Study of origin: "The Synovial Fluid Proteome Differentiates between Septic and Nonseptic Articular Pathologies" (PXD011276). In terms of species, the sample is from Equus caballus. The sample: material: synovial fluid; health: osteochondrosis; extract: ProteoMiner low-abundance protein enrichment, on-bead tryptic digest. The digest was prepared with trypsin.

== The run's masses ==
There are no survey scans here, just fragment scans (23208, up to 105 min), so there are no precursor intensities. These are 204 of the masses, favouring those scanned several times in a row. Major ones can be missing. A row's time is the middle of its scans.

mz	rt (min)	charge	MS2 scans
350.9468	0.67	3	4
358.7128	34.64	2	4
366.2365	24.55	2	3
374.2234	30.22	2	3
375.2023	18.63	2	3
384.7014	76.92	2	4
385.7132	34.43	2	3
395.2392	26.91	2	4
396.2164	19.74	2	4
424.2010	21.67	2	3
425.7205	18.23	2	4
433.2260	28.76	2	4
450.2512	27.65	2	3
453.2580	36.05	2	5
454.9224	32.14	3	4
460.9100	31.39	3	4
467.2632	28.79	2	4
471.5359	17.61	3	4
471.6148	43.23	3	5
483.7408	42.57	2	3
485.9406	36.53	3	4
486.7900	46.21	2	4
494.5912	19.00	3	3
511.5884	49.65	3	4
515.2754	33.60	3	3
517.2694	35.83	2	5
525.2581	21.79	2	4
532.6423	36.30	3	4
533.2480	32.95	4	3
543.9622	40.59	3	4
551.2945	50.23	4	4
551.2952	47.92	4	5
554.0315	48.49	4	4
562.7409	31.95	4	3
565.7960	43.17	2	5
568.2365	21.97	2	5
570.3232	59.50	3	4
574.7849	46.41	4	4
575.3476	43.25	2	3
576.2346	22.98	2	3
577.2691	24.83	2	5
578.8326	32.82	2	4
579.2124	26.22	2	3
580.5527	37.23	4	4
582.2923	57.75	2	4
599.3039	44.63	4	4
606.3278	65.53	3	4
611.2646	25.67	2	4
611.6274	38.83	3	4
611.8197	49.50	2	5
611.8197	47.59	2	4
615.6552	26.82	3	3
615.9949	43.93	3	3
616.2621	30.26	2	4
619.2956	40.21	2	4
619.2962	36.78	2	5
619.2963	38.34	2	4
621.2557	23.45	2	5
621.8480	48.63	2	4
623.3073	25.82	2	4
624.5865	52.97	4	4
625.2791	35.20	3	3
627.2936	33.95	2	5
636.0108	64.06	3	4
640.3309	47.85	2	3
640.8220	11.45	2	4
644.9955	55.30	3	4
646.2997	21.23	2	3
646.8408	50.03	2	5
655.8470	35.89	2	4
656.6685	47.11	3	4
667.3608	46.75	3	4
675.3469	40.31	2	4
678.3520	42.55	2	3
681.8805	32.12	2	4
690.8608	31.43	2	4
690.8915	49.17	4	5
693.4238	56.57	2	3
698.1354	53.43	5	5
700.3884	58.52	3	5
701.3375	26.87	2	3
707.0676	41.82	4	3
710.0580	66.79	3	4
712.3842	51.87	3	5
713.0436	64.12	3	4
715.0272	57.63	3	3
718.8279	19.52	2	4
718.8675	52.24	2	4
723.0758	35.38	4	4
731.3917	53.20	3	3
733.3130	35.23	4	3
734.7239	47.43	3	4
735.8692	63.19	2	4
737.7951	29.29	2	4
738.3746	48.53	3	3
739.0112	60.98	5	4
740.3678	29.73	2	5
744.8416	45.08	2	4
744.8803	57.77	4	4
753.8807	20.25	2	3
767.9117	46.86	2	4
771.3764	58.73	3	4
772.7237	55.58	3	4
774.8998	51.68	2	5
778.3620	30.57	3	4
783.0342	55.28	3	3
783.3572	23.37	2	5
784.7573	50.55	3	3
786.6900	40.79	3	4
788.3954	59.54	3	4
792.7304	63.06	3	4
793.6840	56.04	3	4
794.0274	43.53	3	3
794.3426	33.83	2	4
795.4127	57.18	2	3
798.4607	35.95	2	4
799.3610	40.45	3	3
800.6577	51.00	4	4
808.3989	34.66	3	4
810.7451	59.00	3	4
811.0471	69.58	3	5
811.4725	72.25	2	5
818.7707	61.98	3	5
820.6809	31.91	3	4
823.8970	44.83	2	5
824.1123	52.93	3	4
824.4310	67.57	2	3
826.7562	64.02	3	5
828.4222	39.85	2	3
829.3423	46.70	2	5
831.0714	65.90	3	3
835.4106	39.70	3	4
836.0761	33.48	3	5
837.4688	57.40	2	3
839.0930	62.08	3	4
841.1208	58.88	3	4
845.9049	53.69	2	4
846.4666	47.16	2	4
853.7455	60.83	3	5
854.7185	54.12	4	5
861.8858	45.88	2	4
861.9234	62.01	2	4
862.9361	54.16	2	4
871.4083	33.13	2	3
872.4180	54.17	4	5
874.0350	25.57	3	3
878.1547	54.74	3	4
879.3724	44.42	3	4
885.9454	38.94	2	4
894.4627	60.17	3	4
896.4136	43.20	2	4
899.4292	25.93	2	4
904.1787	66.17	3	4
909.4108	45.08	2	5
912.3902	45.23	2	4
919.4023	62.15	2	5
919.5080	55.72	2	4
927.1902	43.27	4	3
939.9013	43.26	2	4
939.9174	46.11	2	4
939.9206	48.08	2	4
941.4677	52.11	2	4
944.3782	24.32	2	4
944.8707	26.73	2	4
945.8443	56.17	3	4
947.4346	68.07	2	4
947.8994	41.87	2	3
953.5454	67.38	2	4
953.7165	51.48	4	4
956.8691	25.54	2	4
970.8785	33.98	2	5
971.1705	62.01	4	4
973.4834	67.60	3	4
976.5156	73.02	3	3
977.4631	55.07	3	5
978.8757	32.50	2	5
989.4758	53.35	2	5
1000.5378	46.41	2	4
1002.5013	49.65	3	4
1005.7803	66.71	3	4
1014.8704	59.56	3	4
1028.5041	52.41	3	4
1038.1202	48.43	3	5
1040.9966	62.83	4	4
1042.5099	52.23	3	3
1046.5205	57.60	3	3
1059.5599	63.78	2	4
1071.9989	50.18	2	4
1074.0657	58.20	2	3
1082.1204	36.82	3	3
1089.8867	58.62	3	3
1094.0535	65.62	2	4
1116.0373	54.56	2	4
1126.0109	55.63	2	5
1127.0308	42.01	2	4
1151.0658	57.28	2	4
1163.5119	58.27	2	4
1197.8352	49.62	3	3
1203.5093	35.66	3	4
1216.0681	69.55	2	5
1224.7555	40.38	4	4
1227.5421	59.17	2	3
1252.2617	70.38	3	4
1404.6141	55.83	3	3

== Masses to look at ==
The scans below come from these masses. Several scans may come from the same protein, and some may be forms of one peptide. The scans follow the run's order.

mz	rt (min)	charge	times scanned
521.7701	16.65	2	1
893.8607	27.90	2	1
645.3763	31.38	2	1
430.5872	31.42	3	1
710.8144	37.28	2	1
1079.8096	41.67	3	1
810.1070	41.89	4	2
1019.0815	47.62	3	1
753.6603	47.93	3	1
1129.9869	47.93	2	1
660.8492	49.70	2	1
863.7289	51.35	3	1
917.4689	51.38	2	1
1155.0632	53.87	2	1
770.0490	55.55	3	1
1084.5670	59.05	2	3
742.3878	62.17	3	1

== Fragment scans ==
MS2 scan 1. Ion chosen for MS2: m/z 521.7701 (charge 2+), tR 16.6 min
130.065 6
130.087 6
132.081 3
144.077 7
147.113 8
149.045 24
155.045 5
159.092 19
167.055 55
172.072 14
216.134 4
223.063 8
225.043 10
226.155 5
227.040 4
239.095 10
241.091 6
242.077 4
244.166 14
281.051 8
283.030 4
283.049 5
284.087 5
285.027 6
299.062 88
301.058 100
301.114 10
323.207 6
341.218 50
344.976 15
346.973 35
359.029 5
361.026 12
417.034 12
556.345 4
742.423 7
Best match: NGEWSKPPK (99%)
Annotation: y1+ = 147.113, y2+ = 244.166, y3+ = 341.218, y5+ = 556.345, y6+ = 742.423, b2+ = 172.072, b3+ = 301.114, y1-NH3+ = 130.087, y2-H2O+ = 226.155, y3-H2O+ = 323.207, b2-NH3+ = 155.045, b3-NH3+ = 284.087, a2+ = 144.077, immonium W = 159.092

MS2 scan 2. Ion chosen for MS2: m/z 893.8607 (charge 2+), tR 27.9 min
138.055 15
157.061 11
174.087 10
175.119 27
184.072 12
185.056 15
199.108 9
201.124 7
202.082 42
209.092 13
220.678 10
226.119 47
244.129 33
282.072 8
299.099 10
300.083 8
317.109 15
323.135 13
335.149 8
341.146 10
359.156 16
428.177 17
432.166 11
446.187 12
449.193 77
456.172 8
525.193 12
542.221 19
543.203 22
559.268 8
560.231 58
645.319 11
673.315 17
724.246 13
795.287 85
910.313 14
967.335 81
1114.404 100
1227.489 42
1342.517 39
Best match: NSDKDIFGDAC[+57.0215]DNC[+57.0215]R (99%)
Annotation: y1+ = 175.119, y2+ = 335.149, y3+ = 449.193, y5+ = 724.246, y6+ = 795.287, y7+ = 910.313, y8+ = 967.335, y9+ = 1114.404, y10+ = 1227.489, y11+ = 1342.517, b2+ = 202.082, b3+ = 317.109, b5+ = 560.231, b6+ = 673.315, y3-NH3+ = 432.166, b2-H2O+ = 184.072, b2-NH3+ = 185.056, b3-H2O+ = 299.099, b3-NH3+ = 300.083, b4-NH3+ = 428.177, b5-H2O+ = 542.221, b5-NH3+ = 543.203, a2+ = 174.087, a6+ = 645.319, internal DK = 244.129, internal DKD = 359.156, internal SDKD = 446.187

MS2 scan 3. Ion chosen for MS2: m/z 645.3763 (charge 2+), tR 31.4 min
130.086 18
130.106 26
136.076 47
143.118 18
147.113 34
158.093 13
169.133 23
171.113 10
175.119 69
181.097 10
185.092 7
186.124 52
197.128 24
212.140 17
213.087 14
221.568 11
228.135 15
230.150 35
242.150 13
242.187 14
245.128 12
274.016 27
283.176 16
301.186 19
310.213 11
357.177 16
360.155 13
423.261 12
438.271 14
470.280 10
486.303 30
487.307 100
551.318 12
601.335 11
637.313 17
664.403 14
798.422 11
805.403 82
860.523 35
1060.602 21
Best match: TKAEPVIQYLK (99%)
Annotation: y1+ = 147.113, y3+ = 423.261, y4+ = 551.318, y5+ = 664.403, y7+ = 860.523, y9+ = 1060.602, b2+ = 230.150, b3+ = 301.186, y1-NH3+ = 130.086, y2-H2O+ = 242.187, b2-H2O+ = 212.140, b3-H2O+ = 283.176, internal PVI = 310.213, internal PVIQ = 438.271, internal PVIQY = 601.335, immonium Y = 136.076

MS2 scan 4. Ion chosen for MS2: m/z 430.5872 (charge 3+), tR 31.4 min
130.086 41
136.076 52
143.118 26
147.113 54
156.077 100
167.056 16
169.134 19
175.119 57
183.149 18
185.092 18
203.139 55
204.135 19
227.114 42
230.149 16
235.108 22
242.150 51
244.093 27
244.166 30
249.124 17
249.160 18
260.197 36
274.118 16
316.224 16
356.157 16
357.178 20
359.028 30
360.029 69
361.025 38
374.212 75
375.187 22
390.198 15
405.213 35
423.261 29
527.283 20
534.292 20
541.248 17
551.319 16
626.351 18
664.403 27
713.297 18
The same neutral mass as scan 3, in a different charge state and at about the same time. The peaks in common include scan 3's b2+, y1+, y3+, y4+ and y5+.
Best match: TKAEPVIQYLK (99%)
Annotation: y1+ = 147.113, y2+ = 260.197, y3+ = 423.261, y4+ = 551.319, y5+ = 664.403, b2+ = 230.149, b5+ = 527.283, b6+ = 626.351, y1-NH3+ = 130.086, y4-NH3+ = 534.292, internal IQY = 405.213, immonium Y = 136.076

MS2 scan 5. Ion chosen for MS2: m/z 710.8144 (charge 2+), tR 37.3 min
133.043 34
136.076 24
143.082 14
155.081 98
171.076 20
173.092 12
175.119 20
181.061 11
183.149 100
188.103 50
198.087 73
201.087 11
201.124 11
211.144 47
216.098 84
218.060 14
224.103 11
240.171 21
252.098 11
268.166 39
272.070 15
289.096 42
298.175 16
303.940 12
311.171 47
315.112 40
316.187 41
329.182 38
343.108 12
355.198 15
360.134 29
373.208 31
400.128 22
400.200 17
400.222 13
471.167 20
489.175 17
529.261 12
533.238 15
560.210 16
Best match: NTIAEC[+57.0215]QAC[+57.0215]GPLS (99%)
Annotation: y3+ = 316.187, y4+ = 373.208, y5+ = 533.238, b2+ = 216.098, b3+ = 329.182, b4+ = 400.222, b5+ = 529.261, y2-H2O+ = 201.124, y3-H2O+ = 298.175, y4-H2O+ = 355.198, b2-H2O+ = 198.087, b3-H2O+ = 311.171, a2+ = 188.103, internal GPL = 268.166, internal AC[+57.0215]G = 289.096, internal C[+57.0215]GP = 315.112, internal C[+57.0215]QA = 360.134, internal AEC[+57.0215]Q = 489.175, immonium C(cam) = 133.043

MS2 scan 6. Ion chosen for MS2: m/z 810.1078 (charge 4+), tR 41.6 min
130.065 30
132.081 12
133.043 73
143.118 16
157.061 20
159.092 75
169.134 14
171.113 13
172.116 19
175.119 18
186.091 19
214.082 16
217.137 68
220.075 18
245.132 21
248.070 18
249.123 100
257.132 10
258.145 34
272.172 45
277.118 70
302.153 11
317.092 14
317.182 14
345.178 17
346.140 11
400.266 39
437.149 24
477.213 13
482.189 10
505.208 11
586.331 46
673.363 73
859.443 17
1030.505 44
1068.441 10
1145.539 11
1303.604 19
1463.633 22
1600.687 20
Best match: FEC[+57.0215]SSGLMLDGPTEIHC[+57.0215]SADGNWSGEKPR (90%)
Annotation: y1+ = 175.119, y2+ = 272.172, y3+ = 400.266, y5+ = 586.331, y6+ = 673.363, y7+ = 859.443, y9+ = 1030.505, y10+ = 1145.539, y12+ = 1303.604, y13+ = 1463.633, y14+ = 1600.687, b2+ = 277.118, b3+ = 437.149, a2+ = 249.123, internal GL-CO = 143.118, internal GL = 171.113, internal LM-CO = 217.137, internal C[+57.0215]S-CO = 220.075, internal LM = 245.132, internal C[+57.0215]S = 248.070, internal EK = 258.145, internal GLM = 302.153, internal SSGL = 345.178, immonium C(cam) = 133.043, immonium W = 159.092

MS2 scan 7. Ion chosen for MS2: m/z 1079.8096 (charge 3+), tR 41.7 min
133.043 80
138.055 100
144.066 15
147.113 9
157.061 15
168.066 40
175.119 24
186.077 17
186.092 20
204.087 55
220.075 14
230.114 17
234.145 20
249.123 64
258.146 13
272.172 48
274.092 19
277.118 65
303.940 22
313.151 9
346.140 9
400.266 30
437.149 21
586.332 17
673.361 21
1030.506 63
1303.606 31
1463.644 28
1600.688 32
Same neutral mass as scan 6, at another charge and at about the same time. Recurring here: scan 6's y2+, y3+, y5+, y6+, y9+, y12+, y13+ and y14+.
Best match: FEC[+57.0215]SSGLMLDGPTEIHC[+57.0215]SADGNWSGEKPR (90%)
Annotation: y1+ = 175.119, y2+ = 272.172, y3+ = 400.266, y5+ = 586.332, y6+ = 673.361, y9+ = 1030.506, y12+ = 1303.606, y13+ = 1463.644, y14+ = 1600.688, b2+ = 277.118, b3+ = 437.149, a2+ = 249.123, internal EK = 258.146, immonium C(cam) = 133.043

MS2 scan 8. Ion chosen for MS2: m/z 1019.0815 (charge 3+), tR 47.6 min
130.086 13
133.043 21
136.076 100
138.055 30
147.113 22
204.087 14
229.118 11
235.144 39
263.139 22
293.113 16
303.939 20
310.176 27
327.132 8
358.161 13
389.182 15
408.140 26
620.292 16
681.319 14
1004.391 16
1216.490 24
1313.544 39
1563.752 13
Best match: VYEDLLEEC[+57.0215]C[+57.0215]STENPPDC[+57.0215]YGNAEYK (90%)
Annotation: y1+ = 147.113, y2+ = 310.176, y6+ = 681.319, y10+ = 1216.490, y11+ = 1313.544, b2+ = 263.139, b5+ = 620.292, y1-NH3+ = 130.086, a2+ = 235.144, internal DL = 229.118, internal YE = 293.113, internal EDL = 358.161, internal YED = 408.140, immonium C(cam) = 133.043, immonium Y = 136.076

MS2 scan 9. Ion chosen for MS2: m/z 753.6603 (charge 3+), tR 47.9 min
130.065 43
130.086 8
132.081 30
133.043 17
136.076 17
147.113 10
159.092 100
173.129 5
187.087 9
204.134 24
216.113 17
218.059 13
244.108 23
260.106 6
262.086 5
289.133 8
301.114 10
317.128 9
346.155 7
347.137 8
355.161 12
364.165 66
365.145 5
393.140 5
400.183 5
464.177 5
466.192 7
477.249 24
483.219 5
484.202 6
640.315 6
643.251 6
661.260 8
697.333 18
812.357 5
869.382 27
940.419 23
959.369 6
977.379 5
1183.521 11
Best match: QGDVTC[+57.0215]VC[+57.0215]GVGWAGDGYIC[+57.0215]GK (99%)
Annotation: y1+ = 147.113, y2+ = 204.134, y3+ = 364.165, y4+ = 477.249, y5+ = 640.315, y6+ = 697.333, y7+ = 812.357, y8+ = 869.382, y9+ = 940.419, y11+ = 1183.521, b3+ = 301.114, b4+ = 400.183, b6+ = 661.260, b9+ = 977.379, y1-NH3+ = 130.086, y3-H2O+ = 346.155, y3-NH3+ = 347.137, b5-H2O+ = 483.219, b5-NH3+ = 484.202, b6-H2O+ = 643.251, b9-H2O+ = 959.369, internal GW-CO = 216.113, internal C[+57.0215]G = 218.059, internal GW = 244.108, internal C[+57.0215]V = 260.106, internal TC[+57.0215] = 262.086, internal VC[+57.0215]G = 317.128, internal GDGY = 393.140, immonium C(cam) = 133.043, immonium Y = 136.076, immonium W = 159.092

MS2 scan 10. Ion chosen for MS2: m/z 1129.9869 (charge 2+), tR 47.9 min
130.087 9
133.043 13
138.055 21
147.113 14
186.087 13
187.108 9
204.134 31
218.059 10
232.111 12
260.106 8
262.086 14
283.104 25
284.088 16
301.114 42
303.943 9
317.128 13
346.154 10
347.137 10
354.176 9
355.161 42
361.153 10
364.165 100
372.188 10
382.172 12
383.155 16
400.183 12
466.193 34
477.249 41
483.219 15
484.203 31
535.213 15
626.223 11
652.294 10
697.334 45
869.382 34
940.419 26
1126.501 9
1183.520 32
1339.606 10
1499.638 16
Same neutral mass as scan 9, at another charge and at about the same time. Shared peaks include scan 9's y1+, y2+, y3+, y4+, y6+, y8+, y9+ and y11+.
Best match: QGDVTC[+57.0215]VC[+57.0215]GVGWAGDGYIC[+57.0215]GK (99%)
Annotation: y1+ = 147.113, y2+ = 204.134, y3+ = 364.165, y4+ = 477.249, y6+ = 697.334, y8+ = 869.382, y9+ = 940.419, y10+ = 1126.501, y11+ = 1183.520, y13+ = 1339.606, y14+ = 1499.638, b2+ = 186.087, b3+ = 301.114, b4+ = 400.183, y1-NH3+ = 130.087, y2-NH3+ = 187.108, y3-H2O+ = 346.154, y3-NH3+ = 347.137, b3-H2O+ = 283.104, b3-NH3+ = 284.088, b4-H2O+ = 382.172, b4-NH3+ = 383.155, b5-H2O+ = 483.219, b5-NH3+ = 484.203, a4+ = 372.188, internal C[+57.0215]G = 218.059, internal C[+57.0215]V-CO = 232.111, internal C[+57.0215]V = 260.106, internal TC[+57.0215] = 262.086, internal VC[+57.0215]G = 317.128, internal VTC[+57.0215] = 361.153, immonium C(cam) = 133.043

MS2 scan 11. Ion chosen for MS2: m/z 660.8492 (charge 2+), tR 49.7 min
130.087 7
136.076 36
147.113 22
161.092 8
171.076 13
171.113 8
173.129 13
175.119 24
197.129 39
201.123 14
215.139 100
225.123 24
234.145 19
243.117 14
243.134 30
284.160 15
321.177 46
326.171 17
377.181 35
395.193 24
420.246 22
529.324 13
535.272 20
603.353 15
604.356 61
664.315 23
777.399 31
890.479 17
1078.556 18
Best match: ELTSLLEDVSSK (99%)
Annotation: y1+ = 147.113, y2+ = 234.145, y3+ = 321.177, y4+ = 420.246, y5+ = 535.272, y6+ = 664.315, y7+ = 777.399, y8+ = 890.479, y10+ = 1078.556, b2+ = 243.134, y1-NH3+ = 130.087, b2-H2O+ = 225.123, b3-H2O+ = 326.171, a2+ = 215.139, internal SL-CO = 173.129, internal SL = 201.123

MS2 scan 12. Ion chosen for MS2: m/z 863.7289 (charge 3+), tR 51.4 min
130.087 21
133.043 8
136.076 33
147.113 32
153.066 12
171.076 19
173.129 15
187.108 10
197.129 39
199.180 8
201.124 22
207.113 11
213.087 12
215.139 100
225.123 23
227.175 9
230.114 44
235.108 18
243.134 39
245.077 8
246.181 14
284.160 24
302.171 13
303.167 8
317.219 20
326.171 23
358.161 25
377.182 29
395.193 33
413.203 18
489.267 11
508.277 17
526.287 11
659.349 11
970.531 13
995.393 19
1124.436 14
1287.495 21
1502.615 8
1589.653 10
Relative to scan 11, this peptide measures about 1268.48 Da heavier. Recurring here: that scan's b2+ and y1+. Shifted by that mass: that scan's y2+ to 1502.615 (y13+ here), y3+ to 1589.653 (y14+ here).
Best match: ELTSLLEDVSSKYEGC[+57.0215]C[+57.0215]EGDAVK (90%)
Annotation: y1+ = 147.113, y2+ = 246.181, y3+ = 317.219, y5+ = 489.267, y9+ = 995.393, y10+ = 1124.436, y11+ = 1287.495, y13+ = 1502.615, y14+ = 1589.653, b2+ = 243.134, y1-NH3+ = 130.087, b2-H2O+ = 225.123, b3-H2O+ = 326.171, b4-H2O+ = 413.203, b5-H2O+ = 526.287, a2+ = 215.139, internal SL-CO = 173.129, internal VS = 187.108, internal LL-CO = 199.180, internal SL = 201.124, internal LL = 227.175, internal ED = 245.077, internal LTS-H2O = 284.160, internal LTS = 302.171, internal SSK = 303.167, internal LED = 358.161, immonium C(cam) = 133.043, immonium Y = 136.076

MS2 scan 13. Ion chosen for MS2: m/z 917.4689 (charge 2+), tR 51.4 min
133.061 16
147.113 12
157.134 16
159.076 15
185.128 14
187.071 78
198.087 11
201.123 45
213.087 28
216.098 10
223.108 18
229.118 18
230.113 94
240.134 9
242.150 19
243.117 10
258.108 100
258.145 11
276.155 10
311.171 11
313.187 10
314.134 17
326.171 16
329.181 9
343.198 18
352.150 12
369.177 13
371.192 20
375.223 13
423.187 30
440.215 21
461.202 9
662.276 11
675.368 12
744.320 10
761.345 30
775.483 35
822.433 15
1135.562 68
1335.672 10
Best match: GEALQSLPTDFSNVVEK (99%)
Annotation: y1+ = 147.113, y2+ = 276.155, y3+ = 375.223, y6+ = 675.368, y7+ = 822.433, y10+ = 1135.562, y12+ = 1335.672, b2+ = 187.071, b3+ = 258.108, b4+ = 371.192, y2-H2O+ = 258.145, a2+ = 159.076, a3+ = 230.113, a4+ = 343.198, internal AL-CO = 157.134, internal AL = 185.128, internal QS-H2O = 198.087, internal SL = 201.123, internal QS = 216.098, internal VE = 229.118, internal LQ = 242.150, internal LQS-H2O = 311.171, internal ALQ = 313.187, internal PTD = 314.134, internal LQS = 329.181, internal PTDF = 461.202, internal PTDFSN = 662.276

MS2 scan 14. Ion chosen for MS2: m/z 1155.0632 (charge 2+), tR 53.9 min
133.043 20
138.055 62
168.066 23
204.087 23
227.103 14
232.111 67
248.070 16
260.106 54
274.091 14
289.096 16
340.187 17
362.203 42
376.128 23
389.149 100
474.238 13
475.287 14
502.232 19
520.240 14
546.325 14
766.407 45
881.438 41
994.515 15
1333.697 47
Best match: C[+57.0215]VEISC[+57.0215]QVPEILN[+0.9840]GYAISQK (99%)
Annotation: y3+ = 362.203, y4+ = 475.287, y5+ = 546.325, y7+ = 766.407, y8+ = 881.438, y9+ = 994.515, y12+ = 1333.697, b2+ = 260.106, b3+ = 389.149, b4+ = 502.232, a1+ = 133.043, a2+ = 232.111, a4+ = 474.238, internal PE = 227.103, internal SC[+57.0215] = 248.070, internal C[+57.0215]Q = 289.096, internal PEI = 340.187, internal SC[+57.0215]Q = 376.128

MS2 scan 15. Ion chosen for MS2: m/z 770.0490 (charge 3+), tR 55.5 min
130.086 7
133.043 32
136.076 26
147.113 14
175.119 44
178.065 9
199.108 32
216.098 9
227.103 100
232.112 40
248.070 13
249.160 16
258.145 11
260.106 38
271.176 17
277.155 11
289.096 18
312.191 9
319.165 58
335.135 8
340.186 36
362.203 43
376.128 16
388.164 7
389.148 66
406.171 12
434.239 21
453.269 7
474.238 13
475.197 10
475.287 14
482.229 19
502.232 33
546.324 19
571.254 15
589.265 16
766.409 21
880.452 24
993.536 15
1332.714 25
Against scan 14, this peptide measures about 0.99 Da lighter. The peaks in common include scan 14's b2+, b3+, b4+, y3+, y4+, y5+ and y7+. Moved by the same mass: that scan's y8+ to 880.452, y9+ to 993.536, y12+ to 1332.714.
Best match: C[+57.0215]VEISC[+57.0215]QVPEILNGYAISQK (99%)
Annotation: y1+ = 147.113, y3+ = 362.203, y4+ = 475.287, y5+ = 546.324, y7+ = 766.409, y8+ = 880.452, y9+ = 993.536, y12+ = 1332.714, b2+ = 260.106, b3+ = 389.148, b4+ = 502.232, b5+ = 589.265, y1-NH3+ = 130.086, y2-NH3+ = 258.145, b5-H2O+ = 571.254, a1+ = 133.043, a2+ = 232.112, a4+ = 474.238, internal PE-CO = 199.108, internal SQ = 216.098, internal PE = 227.103, internal SC[+57.0215] = 248.070, internal C[+57.0215]Q = 289.096, internal NGY = 335.135, internal PEI = 340.186, internal SC[+57.0215]Q = 376.128, internal C[+57.0215]QV = 388.164, internal NGYA = 406.171, internal PEIL = 453.269, internal SC[+57.0215]QV = 475.197, immonium Y = 136.076

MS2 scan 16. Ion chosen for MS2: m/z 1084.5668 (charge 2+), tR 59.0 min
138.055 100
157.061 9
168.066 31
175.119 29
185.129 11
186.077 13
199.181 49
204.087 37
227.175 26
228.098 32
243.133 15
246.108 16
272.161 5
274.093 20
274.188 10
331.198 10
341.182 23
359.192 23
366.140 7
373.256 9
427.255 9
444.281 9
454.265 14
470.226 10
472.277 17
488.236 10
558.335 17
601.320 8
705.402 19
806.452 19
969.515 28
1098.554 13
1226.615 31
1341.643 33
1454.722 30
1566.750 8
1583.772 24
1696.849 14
Best match: LISSALELDQEYTFGQVVR (99%)
Annotation: y1+ = 175.119, y2+ = 274.188, y3+ = 373.256, y5+ = 558.335, y6+ = 705.402, y7+ = 806.452, y8+ = 969.515, y9+ = 1098.554, y10+ = 1226.615, y11+ = 1341.643, y12+ = 1454.722, y13+ = 1583.772, y14+ = 1696.849, b2+ = 227.175, b5+ = 472.277, y13-NH3+ = 1566.750, b5-H2O+ = 454.265, a2+ = 199.181, a5+ = 444.281, internal AL = 185.129, internal SSA-H2O = 228.098, internal LE = 243.133, internal SSA = 246.108, internal SAL = 272.161, internal ISSA = 359.192, internal ALEL = 427.255

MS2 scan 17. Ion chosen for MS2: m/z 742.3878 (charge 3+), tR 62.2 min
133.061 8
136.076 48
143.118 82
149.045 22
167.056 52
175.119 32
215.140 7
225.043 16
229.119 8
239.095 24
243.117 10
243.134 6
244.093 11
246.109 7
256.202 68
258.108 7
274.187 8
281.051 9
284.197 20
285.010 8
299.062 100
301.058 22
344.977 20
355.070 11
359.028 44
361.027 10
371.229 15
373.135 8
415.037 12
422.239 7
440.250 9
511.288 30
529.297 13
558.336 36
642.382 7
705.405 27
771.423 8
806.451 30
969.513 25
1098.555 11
Compared with scan 16, the neutral mass is about 57.02 Da heavier. Shared peaks include that scan's y1+, y2+, y5+, y6+, y7+, y8+ and y9+. Moved by the same mass: that scan's b2+ to 284.197, b5+ to 529.297.
Best match: [+57.0215]-LISSALELDQEYTFGQVVR (70%)
Annotation: y1+ = 175.119, y2+ = 274.187, y5+ = 558.336, y6+ = 705.405, y7+ = 806.451, y8+ = 969.513, y9+ = 1098.555, b2+ = 284.197, b3+ = 371.229, b5+ = 529.297, b6+ = 642.382, b7+ = 771.423, b4-H2O+ = 440.250, b5-H2O+ = 511.288, a1+ = 143.118, a2+ = 256.202, internal LE-CO = 215.140, internal LD = 229.119, internal LE = 243.134, internal DQ = 244.093, internal SSA = 246.109, internal QE = 258.108, internal DQE = 373.135, immonium Y = 136.076

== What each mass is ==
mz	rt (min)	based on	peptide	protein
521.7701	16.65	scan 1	NGEWSKPPK	a variant or close relative of CFH
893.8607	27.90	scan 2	NSDKDIFGDAC[+57.0215]DNC[+57.0215]R	THBS4
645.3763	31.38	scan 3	TKAEPVIQYLK	AFM
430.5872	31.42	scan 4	TKAEPVIQYLK	AFM
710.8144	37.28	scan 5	NTIAEC[+57.0215]QAC[+57.0215]GPLS	THBS4
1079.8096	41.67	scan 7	FEC[+57.0215]SSGLMLDGPTEIHC[+57.0215]SADGNWSGEKPR	CFH
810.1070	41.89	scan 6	FEC[+57.0215]SSGLMLDGPTEIHC[+57.0215]SADGNWSGEKPR	CFH
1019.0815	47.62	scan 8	VYEDLLEEC[+57.0215]C[+57.0215]STENPPDC[+57.0215]YGNAEYK	AFM
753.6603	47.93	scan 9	QGDVTC[+57.0215]VC[+57.0215]GVGWAGDGYIC[+57.0215]GK	THBS4
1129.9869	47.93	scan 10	QGDVTC[+57.0215]VC[+57.0215]GVGWAGDGYIC[+57.0215]GK	THBS4
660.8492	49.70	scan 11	ELTSLLEDVSSK	AFM
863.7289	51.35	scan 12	ELTSLLEDVSSKYEGC[+57.0215]C[+57.0215]EGDAVK	AFM
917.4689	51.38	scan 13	GEALQSLPTDFSNVVEK	AFM
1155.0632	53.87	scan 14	C[+57.0215]VEISC[+57.0215]QVPEILN[+0.9840]GYAISQK	CFH
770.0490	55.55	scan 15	C[+57.0215]VEISC[+57.0215]QVPEILNGYAISQK	CFH
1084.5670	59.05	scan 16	LISSALELDQEYTFGQVVR	CFH
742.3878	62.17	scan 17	[+57.0215]-LISSALELDQEYTFGQVVR (uncertain)	CFH, if the peptide is right

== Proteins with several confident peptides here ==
- Scans 1, 6, 7, 14, 15 and 16: 4 peptides of Complement factor H (CFH, F7E3H8) or of its close relatives. Scan 17 may belong here too.
- Scans 2, 5, 9 and 10: 3 peptides of Thrombospondin-4 (THBS4, F7E0P3). These scans cover residues 253-265, 443-463 and 533-547 of its 961 residues.
- Scans 3, 4, 8, 11, 12 and 13: 5 peptides of Afamin (AFM, F7B3I5). These scans cover residues 204-214, 254-276, 376-400 and 563-579 of its 604 residues.